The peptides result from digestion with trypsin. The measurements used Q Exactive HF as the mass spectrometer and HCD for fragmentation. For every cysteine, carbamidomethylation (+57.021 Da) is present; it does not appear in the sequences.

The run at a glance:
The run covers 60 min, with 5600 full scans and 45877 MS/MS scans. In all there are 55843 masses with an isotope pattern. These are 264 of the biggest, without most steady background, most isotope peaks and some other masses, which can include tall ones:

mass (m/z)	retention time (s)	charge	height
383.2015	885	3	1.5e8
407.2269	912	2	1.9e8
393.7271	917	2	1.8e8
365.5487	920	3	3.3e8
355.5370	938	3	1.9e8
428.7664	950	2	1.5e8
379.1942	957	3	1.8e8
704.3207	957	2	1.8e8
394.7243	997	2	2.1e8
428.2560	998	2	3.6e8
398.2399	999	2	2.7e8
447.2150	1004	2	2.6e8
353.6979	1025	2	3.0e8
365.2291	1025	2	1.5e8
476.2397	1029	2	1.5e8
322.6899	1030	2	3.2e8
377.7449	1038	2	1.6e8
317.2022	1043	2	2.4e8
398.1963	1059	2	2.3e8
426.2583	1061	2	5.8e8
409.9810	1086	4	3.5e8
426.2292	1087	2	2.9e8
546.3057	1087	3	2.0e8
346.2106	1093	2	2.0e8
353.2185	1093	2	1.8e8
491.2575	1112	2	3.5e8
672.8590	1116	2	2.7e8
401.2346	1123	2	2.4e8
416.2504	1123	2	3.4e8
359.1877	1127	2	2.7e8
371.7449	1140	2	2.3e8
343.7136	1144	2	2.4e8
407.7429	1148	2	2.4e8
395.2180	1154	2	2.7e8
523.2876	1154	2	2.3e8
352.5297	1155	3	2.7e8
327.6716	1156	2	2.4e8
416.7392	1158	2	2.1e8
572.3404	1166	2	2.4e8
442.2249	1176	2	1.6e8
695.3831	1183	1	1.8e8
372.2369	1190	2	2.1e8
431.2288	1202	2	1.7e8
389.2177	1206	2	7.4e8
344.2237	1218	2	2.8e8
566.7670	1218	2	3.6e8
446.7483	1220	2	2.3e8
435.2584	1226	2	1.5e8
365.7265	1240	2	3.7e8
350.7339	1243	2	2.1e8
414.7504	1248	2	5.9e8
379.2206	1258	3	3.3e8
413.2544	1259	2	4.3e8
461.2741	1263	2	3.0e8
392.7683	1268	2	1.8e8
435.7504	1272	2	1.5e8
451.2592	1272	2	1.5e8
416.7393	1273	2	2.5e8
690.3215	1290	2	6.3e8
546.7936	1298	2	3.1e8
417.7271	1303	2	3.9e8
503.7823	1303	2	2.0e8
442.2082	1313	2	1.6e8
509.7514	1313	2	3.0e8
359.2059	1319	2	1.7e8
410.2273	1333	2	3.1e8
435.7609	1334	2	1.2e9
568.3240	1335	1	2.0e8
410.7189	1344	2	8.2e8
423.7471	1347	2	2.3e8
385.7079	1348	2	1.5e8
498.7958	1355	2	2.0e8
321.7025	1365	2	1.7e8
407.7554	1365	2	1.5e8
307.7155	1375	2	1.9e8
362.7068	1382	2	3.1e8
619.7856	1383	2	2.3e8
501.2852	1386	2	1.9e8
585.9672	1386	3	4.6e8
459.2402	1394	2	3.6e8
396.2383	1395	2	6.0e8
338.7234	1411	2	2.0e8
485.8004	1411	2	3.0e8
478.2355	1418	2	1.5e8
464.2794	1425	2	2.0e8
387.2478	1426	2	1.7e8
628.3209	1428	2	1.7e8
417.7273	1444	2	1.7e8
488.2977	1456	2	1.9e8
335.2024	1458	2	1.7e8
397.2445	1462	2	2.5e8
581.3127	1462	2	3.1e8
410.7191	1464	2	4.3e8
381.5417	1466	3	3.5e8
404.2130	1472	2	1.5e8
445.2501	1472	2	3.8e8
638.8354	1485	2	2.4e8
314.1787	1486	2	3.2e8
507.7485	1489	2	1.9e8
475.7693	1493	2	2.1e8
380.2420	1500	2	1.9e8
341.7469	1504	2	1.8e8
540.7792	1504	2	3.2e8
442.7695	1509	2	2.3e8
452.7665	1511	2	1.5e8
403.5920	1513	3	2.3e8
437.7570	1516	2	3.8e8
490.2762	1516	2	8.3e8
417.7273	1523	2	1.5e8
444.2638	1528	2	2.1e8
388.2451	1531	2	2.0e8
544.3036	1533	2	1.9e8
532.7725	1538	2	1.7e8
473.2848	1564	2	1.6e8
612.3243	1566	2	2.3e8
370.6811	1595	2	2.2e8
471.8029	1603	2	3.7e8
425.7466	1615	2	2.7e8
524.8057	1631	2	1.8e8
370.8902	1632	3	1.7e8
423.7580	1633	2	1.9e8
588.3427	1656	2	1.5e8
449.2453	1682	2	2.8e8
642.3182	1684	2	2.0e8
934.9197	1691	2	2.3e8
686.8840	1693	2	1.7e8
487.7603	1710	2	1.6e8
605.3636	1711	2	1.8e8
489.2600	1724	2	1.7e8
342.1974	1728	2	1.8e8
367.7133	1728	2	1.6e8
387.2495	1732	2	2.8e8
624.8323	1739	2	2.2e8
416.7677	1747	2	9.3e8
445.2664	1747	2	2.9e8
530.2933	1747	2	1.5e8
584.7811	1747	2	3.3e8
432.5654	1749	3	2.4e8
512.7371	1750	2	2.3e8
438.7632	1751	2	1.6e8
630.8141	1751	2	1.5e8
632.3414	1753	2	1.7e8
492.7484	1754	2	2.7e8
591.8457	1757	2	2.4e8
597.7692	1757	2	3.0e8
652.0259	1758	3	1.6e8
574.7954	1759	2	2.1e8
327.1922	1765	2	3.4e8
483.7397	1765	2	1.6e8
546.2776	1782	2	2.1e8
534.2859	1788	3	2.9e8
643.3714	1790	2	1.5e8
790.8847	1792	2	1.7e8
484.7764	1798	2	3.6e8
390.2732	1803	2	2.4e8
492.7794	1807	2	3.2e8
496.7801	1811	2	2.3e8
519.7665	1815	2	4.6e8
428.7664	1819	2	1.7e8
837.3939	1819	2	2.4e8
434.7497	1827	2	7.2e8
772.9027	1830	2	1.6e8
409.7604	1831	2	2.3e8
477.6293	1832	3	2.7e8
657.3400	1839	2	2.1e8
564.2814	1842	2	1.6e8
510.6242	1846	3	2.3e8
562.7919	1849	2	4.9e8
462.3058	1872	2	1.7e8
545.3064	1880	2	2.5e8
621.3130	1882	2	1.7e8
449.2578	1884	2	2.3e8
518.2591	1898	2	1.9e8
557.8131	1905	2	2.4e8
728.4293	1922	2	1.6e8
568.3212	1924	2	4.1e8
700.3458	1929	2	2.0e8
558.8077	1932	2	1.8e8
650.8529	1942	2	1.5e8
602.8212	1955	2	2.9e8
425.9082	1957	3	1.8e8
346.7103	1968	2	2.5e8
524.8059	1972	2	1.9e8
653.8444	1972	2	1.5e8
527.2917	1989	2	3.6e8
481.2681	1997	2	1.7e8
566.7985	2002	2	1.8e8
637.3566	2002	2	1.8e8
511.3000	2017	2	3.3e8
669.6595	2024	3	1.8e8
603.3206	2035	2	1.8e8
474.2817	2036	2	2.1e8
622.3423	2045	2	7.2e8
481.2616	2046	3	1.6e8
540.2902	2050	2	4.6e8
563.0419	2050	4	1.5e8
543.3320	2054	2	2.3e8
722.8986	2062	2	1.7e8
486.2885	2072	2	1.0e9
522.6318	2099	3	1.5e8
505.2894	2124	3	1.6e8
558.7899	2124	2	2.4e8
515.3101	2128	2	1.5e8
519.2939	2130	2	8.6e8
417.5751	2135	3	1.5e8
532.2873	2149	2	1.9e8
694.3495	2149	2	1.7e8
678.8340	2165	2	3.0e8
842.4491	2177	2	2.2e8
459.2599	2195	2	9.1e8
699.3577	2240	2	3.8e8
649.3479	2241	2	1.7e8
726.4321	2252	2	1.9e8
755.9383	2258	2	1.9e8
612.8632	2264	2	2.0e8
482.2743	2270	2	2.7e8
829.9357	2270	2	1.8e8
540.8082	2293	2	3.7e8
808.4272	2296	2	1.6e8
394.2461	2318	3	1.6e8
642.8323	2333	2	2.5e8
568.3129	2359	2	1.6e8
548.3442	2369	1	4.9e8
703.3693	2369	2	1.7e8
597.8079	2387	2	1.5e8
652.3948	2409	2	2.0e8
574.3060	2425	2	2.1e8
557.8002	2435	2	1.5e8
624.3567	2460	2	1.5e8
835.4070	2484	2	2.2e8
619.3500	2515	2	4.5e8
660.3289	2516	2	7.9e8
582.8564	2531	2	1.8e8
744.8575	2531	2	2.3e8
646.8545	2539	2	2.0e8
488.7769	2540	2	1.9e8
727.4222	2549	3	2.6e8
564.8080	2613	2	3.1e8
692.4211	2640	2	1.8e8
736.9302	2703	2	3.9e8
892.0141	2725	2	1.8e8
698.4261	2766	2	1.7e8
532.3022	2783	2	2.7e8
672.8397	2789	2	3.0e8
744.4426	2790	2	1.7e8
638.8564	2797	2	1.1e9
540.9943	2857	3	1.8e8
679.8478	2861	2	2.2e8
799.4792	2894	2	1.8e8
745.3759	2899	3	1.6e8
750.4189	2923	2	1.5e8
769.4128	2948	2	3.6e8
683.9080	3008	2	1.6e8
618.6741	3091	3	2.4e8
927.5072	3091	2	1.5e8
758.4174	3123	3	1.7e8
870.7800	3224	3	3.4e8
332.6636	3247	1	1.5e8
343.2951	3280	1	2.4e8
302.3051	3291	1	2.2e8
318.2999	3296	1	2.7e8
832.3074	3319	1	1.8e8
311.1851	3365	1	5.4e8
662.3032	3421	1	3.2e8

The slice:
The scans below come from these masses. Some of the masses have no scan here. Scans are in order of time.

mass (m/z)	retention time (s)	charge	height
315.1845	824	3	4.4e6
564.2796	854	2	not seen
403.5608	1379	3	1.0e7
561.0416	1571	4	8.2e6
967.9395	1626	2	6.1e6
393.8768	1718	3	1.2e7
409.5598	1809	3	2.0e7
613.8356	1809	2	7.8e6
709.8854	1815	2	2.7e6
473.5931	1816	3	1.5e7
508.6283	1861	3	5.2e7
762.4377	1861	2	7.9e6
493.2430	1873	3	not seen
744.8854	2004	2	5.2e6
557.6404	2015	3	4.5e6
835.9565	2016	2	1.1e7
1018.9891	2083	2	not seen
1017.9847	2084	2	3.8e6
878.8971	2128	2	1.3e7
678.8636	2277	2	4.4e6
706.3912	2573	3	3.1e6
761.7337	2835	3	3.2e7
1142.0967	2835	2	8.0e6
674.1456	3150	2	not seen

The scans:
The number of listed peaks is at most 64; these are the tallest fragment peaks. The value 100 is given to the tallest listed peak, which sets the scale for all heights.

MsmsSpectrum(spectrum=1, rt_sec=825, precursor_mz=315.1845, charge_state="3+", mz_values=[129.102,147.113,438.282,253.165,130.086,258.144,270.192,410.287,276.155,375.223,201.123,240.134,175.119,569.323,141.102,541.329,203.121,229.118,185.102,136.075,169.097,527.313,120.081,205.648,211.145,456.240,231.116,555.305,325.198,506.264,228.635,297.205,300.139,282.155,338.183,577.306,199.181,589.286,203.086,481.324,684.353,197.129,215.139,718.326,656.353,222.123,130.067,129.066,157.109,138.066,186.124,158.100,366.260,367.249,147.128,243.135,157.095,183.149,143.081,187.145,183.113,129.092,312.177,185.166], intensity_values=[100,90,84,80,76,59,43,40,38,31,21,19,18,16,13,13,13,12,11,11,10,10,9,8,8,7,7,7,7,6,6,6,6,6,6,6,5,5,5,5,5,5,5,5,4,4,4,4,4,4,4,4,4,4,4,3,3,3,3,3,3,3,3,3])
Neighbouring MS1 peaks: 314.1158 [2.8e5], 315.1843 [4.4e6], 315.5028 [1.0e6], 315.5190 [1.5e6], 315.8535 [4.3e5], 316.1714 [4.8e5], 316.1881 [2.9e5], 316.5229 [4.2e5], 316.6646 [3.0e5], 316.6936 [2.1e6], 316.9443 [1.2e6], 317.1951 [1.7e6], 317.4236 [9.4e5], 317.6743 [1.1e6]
What each peak is:
- 147.113: y1+
- 276.155: y2+
- 375.223: y3+
- 506.264: y4+
- 577.306: y5+
- 270.192: b2+
- 367.249: b3+
- 438.282: b4+
- 569.323: b5+
- 129.102: y1-H2O+
- 130.086: y1-NH3+
- 258.144: y2-H2O+
- 130.067: y2-NH3++
- 253.165: b2-NH3+
- 175.119: b3-H2O++
- 410.287: a4+
- 541.329: a5+
- 141.102: internal-PA-CO
- 169.097: internal-PA
- 201.123: internal-VE-CO
- 203.086: internal-AM
- 203.121: internal-MV-CO
- 229.118: internal-VE
- 231.116: internal-MV
- 300.139: internal-PAM
- 325.198: internal-RPA
- 456.240: internal-RPAM
Proposed sequence: IRPAMVEK
Estimated probability: 0.99
Alternative assignments: -

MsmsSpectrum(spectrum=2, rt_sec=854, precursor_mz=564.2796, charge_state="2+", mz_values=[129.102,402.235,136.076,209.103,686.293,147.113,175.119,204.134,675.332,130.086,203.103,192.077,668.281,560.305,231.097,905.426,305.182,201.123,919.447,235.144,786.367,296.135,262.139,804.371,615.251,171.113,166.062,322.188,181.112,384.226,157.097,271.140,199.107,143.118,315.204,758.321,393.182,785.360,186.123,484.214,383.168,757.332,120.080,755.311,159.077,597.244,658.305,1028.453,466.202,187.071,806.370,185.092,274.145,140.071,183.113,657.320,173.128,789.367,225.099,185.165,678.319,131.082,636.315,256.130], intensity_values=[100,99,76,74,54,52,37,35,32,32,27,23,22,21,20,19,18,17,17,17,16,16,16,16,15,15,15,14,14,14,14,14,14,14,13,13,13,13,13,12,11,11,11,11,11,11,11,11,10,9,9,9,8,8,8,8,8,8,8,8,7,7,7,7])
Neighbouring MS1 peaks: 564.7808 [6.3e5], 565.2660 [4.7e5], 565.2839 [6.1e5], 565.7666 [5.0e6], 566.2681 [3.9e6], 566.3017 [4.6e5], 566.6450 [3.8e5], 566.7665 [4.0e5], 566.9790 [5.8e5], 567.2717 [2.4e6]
What each peak is:
- 147.113: y1+
- 262.139: y2+
- 393.182: y3+
- 678.319: y6+
- 806.370: y7+
- 919.447: y8+
- 209.103: b2+
- 322.188: b3+
- 636.315: b6+
- 129.102: y1-H2O+
- 130.086: y1-NH3+
- 181.112: a2+
Proposed sequence: AHLQEGVMDK
Estimated probability: 0.99
Alternative assignments: -
Likely interfering peptide: TGHSTMAVTEDGTPTGK (3+), giving b2+ 159.077, y2+ 204.134, b3+ 296.135, y3+ 305.182, b4+ 383.168, y4+ 402.235, b5+ 484.214, y6+ 560.305, y7+ 675.332, b7+ 686.293, b8+ 785.360, y8+ 804.371, y9+ 905.426

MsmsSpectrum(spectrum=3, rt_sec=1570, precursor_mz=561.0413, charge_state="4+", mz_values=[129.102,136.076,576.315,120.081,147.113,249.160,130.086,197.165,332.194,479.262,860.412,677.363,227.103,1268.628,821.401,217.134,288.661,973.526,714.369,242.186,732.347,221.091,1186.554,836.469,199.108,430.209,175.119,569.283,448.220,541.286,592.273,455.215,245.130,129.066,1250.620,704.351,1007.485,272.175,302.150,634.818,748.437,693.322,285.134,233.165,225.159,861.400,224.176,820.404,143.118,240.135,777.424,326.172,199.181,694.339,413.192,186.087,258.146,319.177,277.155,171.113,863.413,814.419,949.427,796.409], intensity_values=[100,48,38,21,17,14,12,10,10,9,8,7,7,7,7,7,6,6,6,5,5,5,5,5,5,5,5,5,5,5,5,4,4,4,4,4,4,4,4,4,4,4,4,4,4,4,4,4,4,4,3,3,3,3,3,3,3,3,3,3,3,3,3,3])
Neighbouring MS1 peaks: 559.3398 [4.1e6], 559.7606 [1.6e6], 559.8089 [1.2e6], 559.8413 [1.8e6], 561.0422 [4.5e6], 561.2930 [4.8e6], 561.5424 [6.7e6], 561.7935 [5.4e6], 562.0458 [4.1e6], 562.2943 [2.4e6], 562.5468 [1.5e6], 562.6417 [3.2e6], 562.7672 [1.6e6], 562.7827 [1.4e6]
What each peak is:
- 147.113: y1+
- 332.194: y3+
- 479.262: y4+
- 240.135: y4++
- 576.315: y5+
- 288.661: y5++
- 677.363: y6+
- 814.419: y7+
- 1268.628: y11+
- 634.818: y11++
- 242.186: b2+
- 836.469: b7+
- 973.526: b8+
- 714.369: b12++
- 129.102: y1-H2O+
- 130.086: y1-NH3+
- 258.146: y2-NH3+
- 796.409: y7-H2O+
- 1250.620: y11-H2O+
- 694.339: y12-H2O++
- 224.176: b2-H2O+
- 225.159: b2-NH3+
- 171.113: internal-TP-CO
- 186.087: internal-GQ
- 199.108: internal-TP
- 217.134: internal-PF-CO
- 221.091: internal-YG
- 227.103: internal-PE
- 245.130: internal-PF
- 249.160: internal-LY-CO
- 277.155: internal-LY
- 285.134: internal-FH
- 302.150: internal-PFG
- 326.172: internal-PEV
- 413.192: internal-QFH
- 430.209: internal-PFGQ
- 448.220: internal-YGVQ
- 455.215: internal-PEVE
- 592.273: internal-PEVEH
- 693.322: internal-PEVEHT
- 120.081: immonium F
- 136.076: immonium Y
Proposed sequence: KLYGVQFHPEVEHTPFGQK
Estimated probability: 0.99
Alternative assignments: -

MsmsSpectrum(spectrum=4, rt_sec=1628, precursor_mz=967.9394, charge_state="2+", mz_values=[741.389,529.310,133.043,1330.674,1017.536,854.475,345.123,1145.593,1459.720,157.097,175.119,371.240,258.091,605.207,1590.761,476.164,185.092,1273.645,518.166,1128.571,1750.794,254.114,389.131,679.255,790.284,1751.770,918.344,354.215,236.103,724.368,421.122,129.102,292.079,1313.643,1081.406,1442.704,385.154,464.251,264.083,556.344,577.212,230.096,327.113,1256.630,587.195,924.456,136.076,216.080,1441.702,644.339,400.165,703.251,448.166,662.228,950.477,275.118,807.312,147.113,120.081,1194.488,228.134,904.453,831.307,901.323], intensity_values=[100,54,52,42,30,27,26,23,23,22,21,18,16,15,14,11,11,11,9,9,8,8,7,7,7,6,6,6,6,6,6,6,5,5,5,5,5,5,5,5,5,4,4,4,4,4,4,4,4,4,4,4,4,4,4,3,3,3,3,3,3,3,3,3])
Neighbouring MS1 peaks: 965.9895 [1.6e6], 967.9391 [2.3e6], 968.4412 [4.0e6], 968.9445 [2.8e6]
What each peak is:
- 175.119: y1+
- 371.240: y3+
- 529.310: y5+
- 644.339: y6+
- 741.389: y7+
- 854.475: y8+
- 1017.536: y9+
- 1145.593: y10+
- 1273.645: y11+
- 1330.674: y12+
- 1459.720: y13+
- 1590.761: y14+
- 1750.794: y15+
- 185.092: b2+
- 345.123: b3+
- 476.164: b4+
- 605.207: b5+
- 662.228: b6+
- 790.284: b7+
- 918.344: b8+
- 1081.406: b9+
- 1194.488: b10+
- 354.215: y3-NH3+
- 724.368: y7-NH3+
- 1128.571: y10-NH3+
- 1256.630: y11-NH3+
- 1313.643: y12-NH3+
- 1441.702: y13-H2O+
- 1442.704: y13-NH3+
- 327.113: b3-H2O+
- 587.195: b5-H2O+
- 901.323: b8-NH3+
- 157.097: a2+
- 448.166: a4+
- 577.212: a5+
- 230.096: internal-PC-CO
- 258.091: internal-PC
- 264.083: internal-CM-CO
- 292.079: internal-CM
- 389.131: internal-PCM
- 421.122: internal-CME
- 703.251: internal-PCMEGQ
- 133.043: immonium C(cam)
- 136.076: immonium Y
Proposed sequence: SPCMEGQQYLPDGTPVR
Estimated probability: 0.99
Alternative assignments: -

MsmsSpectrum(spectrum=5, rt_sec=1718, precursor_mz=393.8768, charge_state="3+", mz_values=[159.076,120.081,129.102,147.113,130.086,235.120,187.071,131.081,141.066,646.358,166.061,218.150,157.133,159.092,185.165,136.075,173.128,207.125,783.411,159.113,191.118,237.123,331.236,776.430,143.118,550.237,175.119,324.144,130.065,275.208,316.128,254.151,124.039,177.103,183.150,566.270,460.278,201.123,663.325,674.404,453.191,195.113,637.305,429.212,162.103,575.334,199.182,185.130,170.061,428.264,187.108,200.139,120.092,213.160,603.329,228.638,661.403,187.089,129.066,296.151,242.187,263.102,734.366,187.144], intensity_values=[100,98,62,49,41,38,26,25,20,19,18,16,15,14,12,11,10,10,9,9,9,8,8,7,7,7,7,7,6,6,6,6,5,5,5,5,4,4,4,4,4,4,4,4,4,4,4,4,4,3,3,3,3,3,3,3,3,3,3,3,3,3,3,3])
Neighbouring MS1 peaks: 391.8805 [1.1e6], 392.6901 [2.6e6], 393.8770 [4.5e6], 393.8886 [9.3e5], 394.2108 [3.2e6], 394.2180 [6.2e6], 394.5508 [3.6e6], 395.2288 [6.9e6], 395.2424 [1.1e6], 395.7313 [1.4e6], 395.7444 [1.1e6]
What each peak is:
- 147.113: y1+
- 218.150: y2+
- 331.236: y3+
- 460.278: y4+
- 646.358: y5+
- 783.411: y6+
- 187.071: b2+
- 129.102: y1-H2O+
- 130.086: y1-NH3+
- 200.139: y2-H2O+
- 201.123: y2-NH3+
- 159.076: a2+
- 429.212: internal-WEL
- 453.191: internal-HWE
- 550.237: internal-PHWE
- 566.270: internal-HWEL
- 663.325: internal-PHWEL
- 734.366: internal-PHWELA
- 159.092: immonium W
Proposed sequence: DALPHWELAK
Estimated probability: 0.99
Alternative assignments: -

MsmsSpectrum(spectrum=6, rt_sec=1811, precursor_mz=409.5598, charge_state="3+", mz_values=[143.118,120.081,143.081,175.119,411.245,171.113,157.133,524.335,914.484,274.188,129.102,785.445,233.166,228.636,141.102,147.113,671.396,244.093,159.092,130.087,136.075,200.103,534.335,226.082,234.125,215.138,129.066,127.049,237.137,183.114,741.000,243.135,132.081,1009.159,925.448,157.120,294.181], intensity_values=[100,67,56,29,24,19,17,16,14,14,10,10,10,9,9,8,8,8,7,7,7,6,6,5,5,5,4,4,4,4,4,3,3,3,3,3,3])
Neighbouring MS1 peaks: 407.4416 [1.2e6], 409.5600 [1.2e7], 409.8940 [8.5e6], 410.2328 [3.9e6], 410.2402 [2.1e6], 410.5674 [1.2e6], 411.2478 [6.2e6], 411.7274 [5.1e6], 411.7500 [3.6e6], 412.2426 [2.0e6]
What each peak is:
- 175.119: y1+
- 274.188: y2+
- 411.245: y3+
- 524.335: y4+
- 671.396: y5+
- 785.445: y6+
- 914.484: y7+
- 143.081: b2+
- 200.103: b3+
- 129.066: internal-AG
- 143.118: internal-GI-CO
- 171.113: internal-GI
- 215.138: internal-IE-CO
- 226.082: internal-EN-H2O
- 243.135: internal-IE
- 244.093: internal-EN
- 120.081: immonium F
Proposed sequence: AAGIENFIHVR
Estimated probability: 0.99
Alternative assignments: -

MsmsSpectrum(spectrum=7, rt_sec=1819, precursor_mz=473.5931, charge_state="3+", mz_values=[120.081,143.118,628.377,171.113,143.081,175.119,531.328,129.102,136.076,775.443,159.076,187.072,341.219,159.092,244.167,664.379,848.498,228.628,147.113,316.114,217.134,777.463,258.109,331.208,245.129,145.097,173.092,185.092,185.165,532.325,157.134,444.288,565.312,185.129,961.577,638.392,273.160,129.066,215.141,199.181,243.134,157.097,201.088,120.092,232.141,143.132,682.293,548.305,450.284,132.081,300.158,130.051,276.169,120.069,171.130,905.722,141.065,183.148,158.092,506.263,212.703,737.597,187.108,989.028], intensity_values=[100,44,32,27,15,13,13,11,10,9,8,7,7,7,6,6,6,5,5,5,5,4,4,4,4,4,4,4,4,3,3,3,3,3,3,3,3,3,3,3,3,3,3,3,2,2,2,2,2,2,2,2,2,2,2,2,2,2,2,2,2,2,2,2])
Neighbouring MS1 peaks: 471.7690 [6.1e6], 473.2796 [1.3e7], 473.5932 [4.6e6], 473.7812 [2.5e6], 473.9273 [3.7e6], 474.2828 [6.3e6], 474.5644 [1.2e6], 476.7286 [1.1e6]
What each peak is:
- 175.119: y1+
- 450.284: y3+
- 565.312: y4+
- 664.379: y5+
- 777.463: y6+
- 848.498: y7+
- 961.577: y8+
- 143.081: b2+
- 258.109: b3+
- 158.092: y1-NH3+
- 217.134: y3-NH3++
- 316.114: internal-DAE
- 120.081: immonium F
Proposed sequence: AADAELAIVDFKR
Estimated probability: 0.99
Alternative assignments: -

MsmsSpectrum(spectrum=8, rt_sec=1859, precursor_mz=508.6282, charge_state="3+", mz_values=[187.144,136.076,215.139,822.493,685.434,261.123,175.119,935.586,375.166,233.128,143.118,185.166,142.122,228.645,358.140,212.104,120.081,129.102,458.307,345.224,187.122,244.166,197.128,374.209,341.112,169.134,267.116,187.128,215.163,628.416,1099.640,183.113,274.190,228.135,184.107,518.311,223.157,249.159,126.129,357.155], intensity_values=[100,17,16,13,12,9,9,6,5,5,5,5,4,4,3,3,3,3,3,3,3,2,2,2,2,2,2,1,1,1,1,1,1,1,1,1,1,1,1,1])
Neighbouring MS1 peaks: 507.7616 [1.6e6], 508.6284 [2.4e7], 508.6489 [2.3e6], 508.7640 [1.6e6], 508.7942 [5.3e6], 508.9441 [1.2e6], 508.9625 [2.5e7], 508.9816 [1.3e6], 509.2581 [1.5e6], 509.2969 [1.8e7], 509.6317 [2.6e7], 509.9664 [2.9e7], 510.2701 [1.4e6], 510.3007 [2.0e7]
What each peak is:
- 175.119: y1+
- 274.190: y2+
- 345.224: y3+
- 458.307: y4+
- 628.416: y6+
- 685.434: y7+
- 822.493: y8+
- 935.586: y9+
- 215.139: b2+
- 197.128: b2-H2O+
- 187.144: a2+
- 184.107: internal-NP-CO
- 212.104: internal-NP
- 228.135: internal-LN
- 233.128: internal-PY-CO
- 261.123: internal-PY
- 374.209: internal-PYI
- 375.166: internal-NPY
- 136.076: immonium Y
Proposed sequence: TLNPYIHGGILAVR
Estimated probability: 0.99
Alternative assignments: -

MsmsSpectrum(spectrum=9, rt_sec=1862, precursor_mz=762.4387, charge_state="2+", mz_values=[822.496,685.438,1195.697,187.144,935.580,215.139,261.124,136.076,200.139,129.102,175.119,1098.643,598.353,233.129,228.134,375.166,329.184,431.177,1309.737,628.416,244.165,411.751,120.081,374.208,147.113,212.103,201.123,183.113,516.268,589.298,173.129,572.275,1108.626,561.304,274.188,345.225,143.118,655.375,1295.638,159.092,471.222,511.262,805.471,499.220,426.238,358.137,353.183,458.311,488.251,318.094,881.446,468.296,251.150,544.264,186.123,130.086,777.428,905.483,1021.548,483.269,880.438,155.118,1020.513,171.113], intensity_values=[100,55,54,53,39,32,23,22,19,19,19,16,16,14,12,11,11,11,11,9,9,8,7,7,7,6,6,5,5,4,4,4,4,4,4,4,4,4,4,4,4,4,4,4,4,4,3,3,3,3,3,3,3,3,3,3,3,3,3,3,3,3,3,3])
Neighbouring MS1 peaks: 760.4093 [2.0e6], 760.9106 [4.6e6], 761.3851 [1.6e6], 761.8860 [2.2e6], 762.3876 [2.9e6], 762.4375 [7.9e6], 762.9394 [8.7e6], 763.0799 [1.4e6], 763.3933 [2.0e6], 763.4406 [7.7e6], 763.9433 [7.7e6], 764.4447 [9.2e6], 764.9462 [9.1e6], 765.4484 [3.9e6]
The same neutral mass as scan 8, in a different charge state and at about the same time. Recurring here: that scan's y1+, y2+, y3+, y4+, y6+, y7+, y8+ and y9+.
What each peak is:
- 175.119: y1+
- 274.188: y2+
- 345.225: y3+
- 458.311: y4+
- 628.416: y6+
- 685.438: y7+
- 822.496: y8+
- 411.751: y8++
- 935.580: y9+
- 468.296: y9++
- 1098.643: y10+
- 1195.697: y11+
- 598.353: y11++
- 1309.737: y12+
- 655.375: y12++
- 215.139: b2+
- 329.184: b3+
- 426.238: b4+
- 589.298: b5+
- 805.471: y8-NH3+
- 572.275: b5-NH3+
- 187.144: a2+
- 561.304: a5+
- 143.118: internal-GI-CO
- 171.113: internal-GI
- 200.139: internal-LN-CO
- 212.103: internal-NP
- 228.134: internal-LN
- 233.129: internal-PY-CO
- 251.150: internal-IH
- 261.124: internal-PY
- 374.208: internal-PYI
- 375.166: internal-NPY
- 488.251: internal-LNPY
- 136.076: immonium Y
Proposed sequence: TLNPYIHGGILAVR
Estimated probability: 0.99
Alternative assignments: -

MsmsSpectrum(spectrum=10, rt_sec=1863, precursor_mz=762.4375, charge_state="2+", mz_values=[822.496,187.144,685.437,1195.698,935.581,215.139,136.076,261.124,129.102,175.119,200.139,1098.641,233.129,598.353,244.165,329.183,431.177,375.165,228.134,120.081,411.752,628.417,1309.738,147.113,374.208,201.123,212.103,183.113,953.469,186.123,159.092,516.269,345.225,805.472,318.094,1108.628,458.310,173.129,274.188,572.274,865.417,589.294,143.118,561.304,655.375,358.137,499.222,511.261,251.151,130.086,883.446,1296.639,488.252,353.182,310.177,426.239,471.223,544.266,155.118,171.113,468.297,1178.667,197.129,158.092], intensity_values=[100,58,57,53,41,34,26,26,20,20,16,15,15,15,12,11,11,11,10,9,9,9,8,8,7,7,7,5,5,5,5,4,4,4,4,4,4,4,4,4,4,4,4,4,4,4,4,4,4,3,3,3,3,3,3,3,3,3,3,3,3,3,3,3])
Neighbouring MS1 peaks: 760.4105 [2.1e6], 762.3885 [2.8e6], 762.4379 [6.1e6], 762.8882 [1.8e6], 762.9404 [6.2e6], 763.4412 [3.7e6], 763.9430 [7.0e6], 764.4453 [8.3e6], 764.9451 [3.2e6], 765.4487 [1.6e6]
The same neutral mass as scan 8, at another charge and at about the same time. The peaks in common include scan 8's y1+, y2+, y3+, y4+, y6+, y7+, y8+ and y9+.
What each peak is:
- 175.119: y1+
- 274.188: y2+
- 345.225: y3+
- 458.310: y4+
- 628.417: y6+
- 685.437: y7+
- 822.496: y8+
- 411.752: y8++
- 935.581: y9+
- 468.297: y9++
- 1098.641: y10+
- 1195.698: y11+
- 598.353: y11++
- 1309.738: y12+
- 655.375: y12++
- 215.139: b2+
- 329.183: b3+
- 426.239: b4+
- 589.294: b5+
- 158.092: y1-NH3+
- 805.472: y8-NH3+
- 1178.667: y11-NH3+
- 197.129: b2-H2O+
- 572.274: b5-NH3+
- 187.144: a2+
- 561.304: a5+
- 143.118: internal-GI-CO
- 171.113: internal-GI
- 200.139: internal-LN-CO
- 212.103: internal-NP
- 228.134: internal-LN
- 233.129: internal-PY-CO
- 251.151: internal-IH
- 261.124: internal-PY
- 374.208: internal-PYI
- 375.165: internal-NPY
- 488.252: internal-LNPY
- 136.076: immonium Y
Proposed sequence: TLNPYIHGGILAVR
Estimated probability: 0.99
Alternative assignments: -

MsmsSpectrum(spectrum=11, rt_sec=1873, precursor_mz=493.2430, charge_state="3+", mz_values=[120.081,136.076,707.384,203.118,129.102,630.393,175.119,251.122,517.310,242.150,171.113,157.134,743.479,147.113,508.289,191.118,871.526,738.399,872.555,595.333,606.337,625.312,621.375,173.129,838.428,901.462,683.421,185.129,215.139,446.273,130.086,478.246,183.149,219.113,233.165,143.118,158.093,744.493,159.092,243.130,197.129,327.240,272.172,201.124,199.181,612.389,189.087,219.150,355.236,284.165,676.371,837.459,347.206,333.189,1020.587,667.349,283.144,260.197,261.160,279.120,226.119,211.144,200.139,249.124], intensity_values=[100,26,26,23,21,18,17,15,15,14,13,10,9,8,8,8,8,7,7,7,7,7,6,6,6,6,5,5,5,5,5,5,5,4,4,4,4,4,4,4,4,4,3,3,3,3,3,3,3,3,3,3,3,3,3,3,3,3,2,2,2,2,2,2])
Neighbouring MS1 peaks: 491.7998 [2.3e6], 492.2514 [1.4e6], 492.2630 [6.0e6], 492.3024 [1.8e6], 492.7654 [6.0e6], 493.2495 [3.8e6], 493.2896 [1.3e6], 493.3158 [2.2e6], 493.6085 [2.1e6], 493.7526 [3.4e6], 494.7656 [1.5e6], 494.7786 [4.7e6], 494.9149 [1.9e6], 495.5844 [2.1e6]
What each peak is:
- 175.119: y1+
- 347.206: y3+
- 478.246: y4+
- 625.312: y5+
- 738.399: y6+
- 901.462: y7+
- 219.113: b2+
- 158.093: y1-NH3+
- 191.118: a2+
- 120.081: immonium F
- 136.076: immonium Y
Proposed sequence: FADDKYLFMATR
Estimated probability: 0.98
Alternative assignments: -
Likely interfering peptide: IGALLAISAR (2+), giving b2+ 171.113, b3+ 242.150, y3+ 333.189, b4+ 355.236, y4+ 446.273, y5+ 517.310, y6+ 630.393, y7+ 743.479

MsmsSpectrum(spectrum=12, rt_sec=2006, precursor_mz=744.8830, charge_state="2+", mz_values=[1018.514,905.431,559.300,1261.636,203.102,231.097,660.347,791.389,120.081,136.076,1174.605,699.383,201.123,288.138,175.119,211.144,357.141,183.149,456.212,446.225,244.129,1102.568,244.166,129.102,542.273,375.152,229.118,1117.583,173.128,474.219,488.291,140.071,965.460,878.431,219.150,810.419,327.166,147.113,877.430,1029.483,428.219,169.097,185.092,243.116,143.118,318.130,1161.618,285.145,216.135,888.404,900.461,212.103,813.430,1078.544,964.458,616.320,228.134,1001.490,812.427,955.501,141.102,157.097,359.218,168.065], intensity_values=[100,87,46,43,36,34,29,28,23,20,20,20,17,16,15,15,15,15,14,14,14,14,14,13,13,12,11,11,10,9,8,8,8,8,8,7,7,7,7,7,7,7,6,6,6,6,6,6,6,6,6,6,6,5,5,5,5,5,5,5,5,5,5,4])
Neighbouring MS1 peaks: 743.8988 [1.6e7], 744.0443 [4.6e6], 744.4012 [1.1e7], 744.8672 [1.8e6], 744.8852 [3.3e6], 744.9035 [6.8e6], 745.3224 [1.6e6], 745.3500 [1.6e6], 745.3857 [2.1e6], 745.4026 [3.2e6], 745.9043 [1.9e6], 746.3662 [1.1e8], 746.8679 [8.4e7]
What each peak is:
- 147.113: y1+
- 244.166: y2+
- 488.291: y4+
- 699.383: y6+
- 955.501: y8+
- 1102.568: y9+
- 157.097: b2+
- 288.138: b3+
- 1001.490: b9+
- 810.419: y7-NH3+
- 129.102: a2+
- 120.081: immonium F
Proposed sequence: VGMVFQQPNPFPK
Estimated probability: 0.90
Alternative assignments: -

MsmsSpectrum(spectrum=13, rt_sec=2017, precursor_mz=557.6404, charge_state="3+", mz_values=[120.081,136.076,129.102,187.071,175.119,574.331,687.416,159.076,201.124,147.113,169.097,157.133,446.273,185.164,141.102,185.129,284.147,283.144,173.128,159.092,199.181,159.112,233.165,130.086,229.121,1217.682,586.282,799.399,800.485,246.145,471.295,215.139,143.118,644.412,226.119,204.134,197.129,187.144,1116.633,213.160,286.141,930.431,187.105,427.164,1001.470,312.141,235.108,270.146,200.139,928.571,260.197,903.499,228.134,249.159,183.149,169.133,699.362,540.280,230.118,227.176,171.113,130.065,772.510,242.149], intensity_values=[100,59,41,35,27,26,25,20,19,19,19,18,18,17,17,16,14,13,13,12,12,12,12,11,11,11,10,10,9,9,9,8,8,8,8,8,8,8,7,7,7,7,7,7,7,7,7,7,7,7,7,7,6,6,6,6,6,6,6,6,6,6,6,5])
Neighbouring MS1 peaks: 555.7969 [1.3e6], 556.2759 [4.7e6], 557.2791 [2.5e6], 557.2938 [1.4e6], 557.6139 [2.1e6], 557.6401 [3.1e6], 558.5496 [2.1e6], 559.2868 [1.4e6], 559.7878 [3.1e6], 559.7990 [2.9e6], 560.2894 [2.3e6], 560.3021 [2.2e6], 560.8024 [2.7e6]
What each peak is:
- 175.119: y1+
- 446.273: y4+
- 574.331: y5+
- 687.416: y6+
- 1116.633: y10+
- 1217.682: y11+
- 187.071: b2+
- 286.141: b3+
- 159.076: a2+
- 270.146: internal-PAT
- 586.282: internal-PATSTQ
Proposed sequence: DAVPATSTQILQGITR
Estimated probability: 0.99
Alternative assignments: -

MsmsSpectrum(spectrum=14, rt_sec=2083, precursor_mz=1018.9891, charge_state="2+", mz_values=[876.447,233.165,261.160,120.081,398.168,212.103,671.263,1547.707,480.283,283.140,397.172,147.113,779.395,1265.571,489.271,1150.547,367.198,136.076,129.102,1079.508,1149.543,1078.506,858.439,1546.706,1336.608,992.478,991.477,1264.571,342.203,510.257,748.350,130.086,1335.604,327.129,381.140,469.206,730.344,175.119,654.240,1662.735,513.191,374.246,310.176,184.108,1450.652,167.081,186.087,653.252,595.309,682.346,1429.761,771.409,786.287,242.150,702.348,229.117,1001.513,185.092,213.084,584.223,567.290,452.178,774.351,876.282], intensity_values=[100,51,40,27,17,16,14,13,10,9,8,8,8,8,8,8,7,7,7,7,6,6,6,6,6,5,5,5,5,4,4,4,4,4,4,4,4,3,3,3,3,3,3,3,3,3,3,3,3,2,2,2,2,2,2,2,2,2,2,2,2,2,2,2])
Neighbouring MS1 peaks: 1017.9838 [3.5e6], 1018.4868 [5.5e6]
What each peak is:
- 147.113: y1+
- 310.176: y2+
- 367.198: y3+
- 480.283: y4+
- 595.309: y5+
- 682.346: y6+
- 779.395: y7+
- 876.447: y8+
- 991.477: y9+
- 1078.506: y10+
- 1149.543: y11+
- 1264.571: y12+
- 1335.604: y13+
- 1546.706: y15+
- 261.160: b2+
- 374.246: b3+
- 489.271: b4+
- 771.409: b7+
- 129.102: y1-H2O+
- 130.086: y1-NH3+
- 858.439: y8-H2O+
- 1336.608: b13-NH3+
- 233.165: a2+
- 167.081: internal-PS-H2O
- 184.108: internal-PN-CO
- 185.092: internal-PS
- 186.087: internal-NA
- 212.103: internal-PN
- 229.117: internal-LD
- 283.140: internal-PNA
- 327.129: internal-DPN
- 342.203: internal-LLD
- 397.172: internal-SDPP
- 398.168: internal-DPNA
- 469.206: internal-PNADA
- 510.257: internal-PPSDL
- 120.081: immonium F
- 136.076: immonium Y
- 992.478: y9+ iso1
- 1079.508: y10+ iso1
- 1150.547: y11+ iso1
- 1265.571: y12+ iso1
- 1547.707: y15+ iso1
Proposed sequence: FLLDPNADASDPPSDLGYK as its M+2 isotope
Estimated probability: 0.95
Alternative assignments: -

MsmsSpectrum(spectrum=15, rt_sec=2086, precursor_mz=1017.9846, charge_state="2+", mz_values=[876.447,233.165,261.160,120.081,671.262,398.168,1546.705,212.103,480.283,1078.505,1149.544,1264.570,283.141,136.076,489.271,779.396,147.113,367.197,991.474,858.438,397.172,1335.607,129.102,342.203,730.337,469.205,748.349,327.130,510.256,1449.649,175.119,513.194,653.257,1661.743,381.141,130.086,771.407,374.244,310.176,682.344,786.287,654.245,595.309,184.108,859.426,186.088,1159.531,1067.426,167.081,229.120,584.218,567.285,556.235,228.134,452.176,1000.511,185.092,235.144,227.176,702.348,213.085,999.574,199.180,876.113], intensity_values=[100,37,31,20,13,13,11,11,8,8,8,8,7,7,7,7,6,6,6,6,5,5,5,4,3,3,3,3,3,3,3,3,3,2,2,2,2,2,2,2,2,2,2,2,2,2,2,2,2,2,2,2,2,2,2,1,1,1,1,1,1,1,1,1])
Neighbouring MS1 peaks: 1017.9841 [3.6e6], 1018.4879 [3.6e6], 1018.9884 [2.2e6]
What each peak is:
- 147.113: y1+
- 310.176: y2+
- 367.197: y3+
- 480.283: y4+
- 595.309: y5+
- 682.344: y6+
- 779.396: y7+
- 876.447: y8+
- 991.474: y9+
- 1078.505: y10+
- 1149.544: y11+
- 1264.570: y12+
- 1335.607: y13+
- 1449.649: y14+
- 1546.705: y15+
- 1661.743: y16+
- 261.160: b2+
- 374.244: b3+
- 489.271: b4+
- 771.407: b7+
- 1159.531: b11+
- 129.102: y1-H2O+
- 130.086: y1-NH3+
- 858.438: y8-H2O+
- 859.426: y8-NH3+
- 233.165: a2+
- 167.081: internal-PS-H2O
- 184.108: internal-PN-CO
- 185.092: internal-PS
- 186.088: internal-NA
- 199.180: internal-LL-CO
- 212.103: internal-PN
- 213.085: internal-DP
- 227.176: internal-LL
- 229.120: internal-LD
- 283.141: internal-PNA
- 327.130: internal-DPN
- 342.203: internal-LLD
- 397.172: internal-SDPP
- 398.168: internal-DPNA
- 469.205: internal-PNADA
- 510.256: internal-PPSDL
- 556.235: internal-PNADAS
- 120.081: immonium F
- 136.076: immonium Y
Proposed sequence: FLLDPNADASDPPSDLGYK
Estimated probability: 0.99
Alternative assignments: -

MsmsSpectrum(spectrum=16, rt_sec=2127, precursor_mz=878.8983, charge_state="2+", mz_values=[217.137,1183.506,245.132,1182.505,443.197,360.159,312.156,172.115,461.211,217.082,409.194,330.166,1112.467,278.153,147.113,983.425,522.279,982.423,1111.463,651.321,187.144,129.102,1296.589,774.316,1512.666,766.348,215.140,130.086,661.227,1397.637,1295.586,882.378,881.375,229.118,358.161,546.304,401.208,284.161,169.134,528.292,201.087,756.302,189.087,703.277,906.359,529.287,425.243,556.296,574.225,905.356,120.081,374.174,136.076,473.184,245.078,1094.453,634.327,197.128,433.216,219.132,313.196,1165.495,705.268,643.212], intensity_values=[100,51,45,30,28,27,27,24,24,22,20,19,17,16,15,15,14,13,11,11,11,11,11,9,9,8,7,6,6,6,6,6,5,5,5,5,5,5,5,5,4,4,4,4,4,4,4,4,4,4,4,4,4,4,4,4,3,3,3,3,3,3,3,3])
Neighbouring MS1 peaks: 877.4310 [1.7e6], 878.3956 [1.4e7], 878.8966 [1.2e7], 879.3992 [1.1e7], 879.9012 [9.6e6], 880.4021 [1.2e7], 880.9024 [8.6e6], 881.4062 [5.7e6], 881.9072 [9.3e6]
What each peak is:
- 147.113: y1+
- 278.153: y2+
- 409.194: y3+
- 522.279: y4+
- 651.321: y5+
- 766.348: y6+
- 881.375: y7+
- 982.423: y8+
- 1111.463: y9+
- 1182.505: y10+
- 1295.586: y11+
- 245.132: b2+
- 360.159: b3+
- 461.211: b4+
- 129.102: y1-H2O+
- 130.086: y1-NH3+
- 443.197: b4-H2O+
- 217.137: a2+
- 187.144: internal-TI-CO
- 189.087: internal-DT-CO
- 197.128: internal-TI-H2O
- 201.087: internal-AE
- 215.140: internal-TI
- 217.082: internal-DT
- 229.118: internal-LD
- 245.078: internal-DE
- 312.156: internal-LDT-H2O
- 330.166: internal-LDT
- 358.161: internal-DEL
- 374.174: internal-ELM
- 882.378: y7+ iso1
- 983.425: y8+ iso1
- 1112.467: y9+ iso1
- 1183.506: y10+ iso1
- 1296.589: y11+ iso1
Proposed sequence: MLDTIAETDDELMMK as its M+1 isotope
Estimated probability: 0.99
Alternative assignments: -

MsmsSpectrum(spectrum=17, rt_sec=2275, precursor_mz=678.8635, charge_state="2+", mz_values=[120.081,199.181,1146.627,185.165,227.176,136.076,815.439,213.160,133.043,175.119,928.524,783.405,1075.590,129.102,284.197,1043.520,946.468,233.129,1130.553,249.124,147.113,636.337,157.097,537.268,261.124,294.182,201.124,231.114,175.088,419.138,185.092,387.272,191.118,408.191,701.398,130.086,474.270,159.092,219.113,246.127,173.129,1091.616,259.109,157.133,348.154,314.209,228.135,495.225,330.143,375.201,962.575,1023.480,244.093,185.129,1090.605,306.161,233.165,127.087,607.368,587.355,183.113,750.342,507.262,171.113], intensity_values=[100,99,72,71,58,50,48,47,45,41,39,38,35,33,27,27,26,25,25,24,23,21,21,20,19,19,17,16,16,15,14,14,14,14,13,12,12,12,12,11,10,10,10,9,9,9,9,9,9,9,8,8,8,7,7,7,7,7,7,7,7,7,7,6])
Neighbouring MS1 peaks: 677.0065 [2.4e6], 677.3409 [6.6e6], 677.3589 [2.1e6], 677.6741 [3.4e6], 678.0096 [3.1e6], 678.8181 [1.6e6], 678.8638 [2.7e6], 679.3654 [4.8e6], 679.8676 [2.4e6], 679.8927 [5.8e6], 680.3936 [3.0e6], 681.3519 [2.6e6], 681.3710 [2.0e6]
What each peak is:
- 147.113: y1+
- 294.182: y2+
- 537.268: y4+
- 636.337: y5+
- 783.405: y6+
- 946.468: y7+
- 1043.520: y8+
- 1130.553: y9+
- 227.176: b2+
- 314.209: b3+
- 129.102: y1-H2O+
- 130.086: y1-NH3+
- 199.181: a2+
- 330.143: internal-SPY-H2O
- 348.154: internal-SPY
- 408.191: internal-PYF
- 495.225: internal-SPYF
- 507.262: internal-PYFV
- 750.342: internal-PYFVNE
- 120.081: immonium F
- 136.076: immonium Y
Proposed sequence: ILSPYFVNEFK
Estimated probability: 0.99
Alternative assignments: -

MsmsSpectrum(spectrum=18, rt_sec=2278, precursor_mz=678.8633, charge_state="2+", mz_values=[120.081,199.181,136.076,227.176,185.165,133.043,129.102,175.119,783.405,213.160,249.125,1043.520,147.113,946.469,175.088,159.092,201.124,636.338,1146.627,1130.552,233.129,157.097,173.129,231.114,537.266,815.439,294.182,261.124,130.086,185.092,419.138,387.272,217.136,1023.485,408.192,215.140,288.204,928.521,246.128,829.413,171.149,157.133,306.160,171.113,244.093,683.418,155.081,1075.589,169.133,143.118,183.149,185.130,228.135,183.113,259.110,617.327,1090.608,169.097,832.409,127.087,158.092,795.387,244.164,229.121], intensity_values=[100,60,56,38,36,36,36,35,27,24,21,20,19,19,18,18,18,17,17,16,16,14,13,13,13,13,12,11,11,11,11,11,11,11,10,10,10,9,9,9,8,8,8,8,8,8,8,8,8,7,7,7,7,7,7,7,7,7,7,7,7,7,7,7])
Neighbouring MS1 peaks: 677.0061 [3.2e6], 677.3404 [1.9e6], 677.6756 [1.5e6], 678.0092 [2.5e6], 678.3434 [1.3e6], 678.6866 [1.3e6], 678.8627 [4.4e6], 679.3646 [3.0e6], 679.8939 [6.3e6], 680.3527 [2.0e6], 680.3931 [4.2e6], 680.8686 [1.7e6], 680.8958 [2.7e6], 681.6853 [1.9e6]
Same precursor as scan 17 and at about the same time. Shared peaks include scan 17's y1+, y2+, y4+, y5+, y6+, y7+, y8+ and y9+.
What each peak is:
- 147.113: y1+
- 294.182: y2+
- 537.266: y4+
- 636.338: y5+
- 783.405: y6+
- 946.469: y7+
- 1043.520: y8+
- 1130.552: y9+
- 227.176: b2+
- 129.102: y1-H2O+
- 130.086: y1-NH3+
- 199.181: a2+
- 408.192: internal-PYF
- 120.081: immonium F
- 136.076: immonium Y
Proposed sequence: ILSPYFVNEFK
Estimated probability: 0.99
Alternative assignments: -

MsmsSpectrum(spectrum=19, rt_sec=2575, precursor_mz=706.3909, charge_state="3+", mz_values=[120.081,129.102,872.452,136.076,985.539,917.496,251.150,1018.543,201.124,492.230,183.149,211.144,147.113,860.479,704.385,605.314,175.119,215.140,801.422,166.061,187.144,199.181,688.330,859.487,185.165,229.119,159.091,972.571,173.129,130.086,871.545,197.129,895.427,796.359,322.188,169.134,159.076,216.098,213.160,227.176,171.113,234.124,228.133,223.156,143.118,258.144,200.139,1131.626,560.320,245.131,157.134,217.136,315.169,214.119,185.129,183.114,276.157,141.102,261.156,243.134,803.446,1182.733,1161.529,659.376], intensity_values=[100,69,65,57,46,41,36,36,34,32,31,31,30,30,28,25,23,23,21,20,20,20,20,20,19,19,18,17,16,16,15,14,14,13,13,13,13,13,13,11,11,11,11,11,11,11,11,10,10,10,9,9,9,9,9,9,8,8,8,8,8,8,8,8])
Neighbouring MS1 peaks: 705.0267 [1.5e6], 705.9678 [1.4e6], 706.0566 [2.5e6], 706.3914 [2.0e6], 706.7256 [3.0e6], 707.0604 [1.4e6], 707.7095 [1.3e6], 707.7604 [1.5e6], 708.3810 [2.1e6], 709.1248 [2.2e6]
What each peak is:
- 147.113: y1+
- 276.157: y2+
- 492.230: y4+
- 605.314: y5+
- 704.385: y6+
- 200.139: b2+
- 688.330: b6+
- 801.422: b7+
- 872.452: b8+
- 985.539: b19++
- 129.102: y1-H2O+
- 130.086: y1-NH3+
- 258.144: y2-H2O+
- 183.114: b2-NH3+
- 214.119: b4-NH3++
- 216.098: internal-TGG
- 228.133: internal-GGI
Proposed sequence: KAMLEDIAVLTGGIVISEEK as its M+1 isotope
Estimated probability: 0.60
Alternative assignments: KAMLEDIALVTGGIVISEEK as its M+1 isotope [0.30]
Two adjacent residues could be the other way round.

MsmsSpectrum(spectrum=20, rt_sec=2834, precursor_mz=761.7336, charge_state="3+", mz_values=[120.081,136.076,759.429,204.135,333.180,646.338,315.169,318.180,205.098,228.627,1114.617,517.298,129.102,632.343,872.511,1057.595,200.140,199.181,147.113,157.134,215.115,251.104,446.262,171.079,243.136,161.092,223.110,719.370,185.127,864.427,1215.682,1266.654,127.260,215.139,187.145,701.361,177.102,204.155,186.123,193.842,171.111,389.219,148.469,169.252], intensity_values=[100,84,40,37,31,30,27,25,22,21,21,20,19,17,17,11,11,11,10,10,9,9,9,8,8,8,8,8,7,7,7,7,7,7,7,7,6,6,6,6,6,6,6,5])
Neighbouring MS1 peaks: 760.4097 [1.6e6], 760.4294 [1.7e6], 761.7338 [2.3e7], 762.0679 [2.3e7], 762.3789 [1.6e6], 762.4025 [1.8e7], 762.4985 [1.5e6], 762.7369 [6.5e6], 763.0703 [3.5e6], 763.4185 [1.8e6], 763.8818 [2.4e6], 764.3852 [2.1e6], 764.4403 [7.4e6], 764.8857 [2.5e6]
What each peak is:
- 147.113: y1+
- 204.135: y2+
- 333.180: y3+
- 446.262: y4+
- 517.298: y5+
- 646.338: y6+
- 759.429: y7+
- 872.511: y8+
- 1057.595: y11+
- 1114.617: y12+
- 205.098: b2+
- 318.180: b3+
- 389.219: b4+
- 632.343: b7+
- 719.370: b8+
- 129.102: y1-H2O+
- 186.123: y2-H2O+
- 315.169: y3-H2O+
- 701.361: b8-H2O+
- 864.427: b9-H2O+
- 177.102: a2+
- 157.134: internal-LA-CO
- 171.111: internal-GL
- 185.127: internal-LA
- 215.139: internal-LE-CO
- 223.110: internal-SY-CO
- 243.136: internal-LE
- 251.104: internal-SY
- 120.081: immonium F
- 136.076: immonium Y
Proposed sequence: FGLASGVSYVSTGGGALLEAIEGK
Estimated probability: 0.99
Alternative assignments: -

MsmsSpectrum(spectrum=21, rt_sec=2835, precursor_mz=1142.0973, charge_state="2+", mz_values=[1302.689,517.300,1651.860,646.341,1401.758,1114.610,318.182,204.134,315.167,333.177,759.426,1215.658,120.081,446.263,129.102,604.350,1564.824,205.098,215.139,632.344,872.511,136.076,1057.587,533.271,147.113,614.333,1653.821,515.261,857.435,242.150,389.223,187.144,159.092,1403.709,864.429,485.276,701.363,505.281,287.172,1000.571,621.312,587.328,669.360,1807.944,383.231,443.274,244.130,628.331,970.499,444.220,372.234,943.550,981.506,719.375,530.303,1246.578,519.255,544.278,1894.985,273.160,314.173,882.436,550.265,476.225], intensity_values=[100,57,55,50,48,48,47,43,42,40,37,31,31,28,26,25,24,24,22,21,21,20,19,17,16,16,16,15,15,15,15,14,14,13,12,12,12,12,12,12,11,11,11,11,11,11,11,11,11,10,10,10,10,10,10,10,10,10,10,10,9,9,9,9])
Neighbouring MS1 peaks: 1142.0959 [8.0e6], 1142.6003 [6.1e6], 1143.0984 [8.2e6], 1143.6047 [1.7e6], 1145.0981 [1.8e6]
Same neutral mass as scan 20, in a different charge state and at about the same time. Shared peaks include scan 20's y3+, y4+, y5+, y6+, y7+, y8+, y11+ and y12+.
What each peak is:
- 147.113: y1+
- 204.134: y2+
- 333.177: y3+
- 446.263: y4+
- 517.300: y5+
- 646.341: y6+
- 759.426: y7+
- 872.511: y8+
- 943.550: y9+
- 1000.571: y10+
- 1057.587: y11+
- 1114.610: y12+
- 1215.658: y13+
- 1302.689: y14+
- 1401.758: y15+
- 1564.824: y16+
- 1651.860: y17+
- 1807.944: y19+
- 1894.985: y20+
- 205.098: b2+
- 318.182: b3+
- 389.223: b4+
- 533.271: b6+
- 632.344: b7+
- 719.375: b8+
- 882.436: b9+
- 981.506: b10+
- 129.102: y1-H2O+
- 315.167: y3-H2O+
- 628.331: y6-H2O+
- 515.261: b6-H2O+
- 614.333: b7-H2O+
- 701.363: b8-H2O+
- 864.429: b9-H2O+
- 505.281: a6+
- 604.350: a7+
- 242.150: internal-GLA
- 244.130: internal-SGV
- 314.173: internal-LEA
- 120.081: immonium F
- 136.076: immonium Y
Proposed sequence: FGLASGVSYVSTGGGALLEAIEGK
Estimated probability: 0.99
Alternative assignments: -

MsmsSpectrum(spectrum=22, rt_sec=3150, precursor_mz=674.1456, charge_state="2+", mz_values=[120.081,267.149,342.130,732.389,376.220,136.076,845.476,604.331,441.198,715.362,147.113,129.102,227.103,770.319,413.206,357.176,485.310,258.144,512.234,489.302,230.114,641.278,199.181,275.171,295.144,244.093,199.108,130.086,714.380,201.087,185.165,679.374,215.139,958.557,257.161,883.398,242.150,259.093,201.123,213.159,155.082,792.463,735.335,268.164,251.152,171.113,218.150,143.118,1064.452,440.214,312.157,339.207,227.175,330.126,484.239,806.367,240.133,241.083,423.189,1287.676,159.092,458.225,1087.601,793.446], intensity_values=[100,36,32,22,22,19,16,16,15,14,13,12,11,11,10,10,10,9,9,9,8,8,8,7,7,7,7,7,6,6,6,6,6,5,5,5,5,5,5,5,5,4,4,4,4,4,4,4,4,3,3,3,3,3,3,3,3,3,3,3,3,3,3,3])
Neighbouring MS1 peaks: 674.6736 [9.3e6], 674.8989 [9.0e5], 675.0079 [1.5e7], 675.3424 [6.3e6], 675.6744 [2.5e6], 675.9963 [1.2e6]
What each peak is: nothing assigned
Proposed sequence: unknown

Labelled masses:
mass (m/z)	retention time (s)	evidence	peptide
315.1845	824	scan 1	IRPAMVEK
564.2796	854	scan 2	AHLQEGVMDK
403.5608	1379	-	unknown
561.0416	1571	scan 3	KLYGVQFHPEVEHTPFGQK
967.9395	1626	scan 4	SPCMEGQQYLPDGTPVR
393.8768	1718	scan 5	DALPHWELAK
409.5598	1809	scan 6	AAGIENFIHVR
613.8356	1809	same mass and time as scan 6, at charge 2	AAGIENFIHVR
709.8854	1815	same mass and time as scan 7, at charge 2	AADAELAIVDFKR
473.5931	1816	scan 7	AADAELAIVDFKR
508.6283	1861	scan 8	TLNPYIHGGILAVR
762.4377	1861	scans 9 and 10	TLNPYIHGGILAVR
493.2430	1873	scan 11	FADDKYLFMATR
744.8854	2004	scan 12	VGMVFQQPNPFPK
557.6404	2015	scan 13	DAVPATSTQILQGITR
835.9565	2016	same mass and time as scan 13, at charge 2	DAVPATSTQILQGITR
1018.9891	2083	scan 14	FLLDPNADASDPPSDLGYK as its M+2 isotope
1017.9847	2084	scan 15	FLLDPNADASDPPSDLGYK
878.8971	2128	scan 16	MLDTIAETDDELMMK as its M+1 isotope
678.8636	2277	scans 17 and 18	ILSPYFVNEFK
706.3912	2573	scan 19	KAMLEDIAVLTGGIVISEEK as its M+1 isotope (uncertain)
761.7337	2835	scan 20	FGLASGVSYVSTGGGALLEAIEGK
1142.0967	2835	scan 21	FGLASGVSYVSTGGGALLEAIEGK
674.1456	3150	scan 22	unknown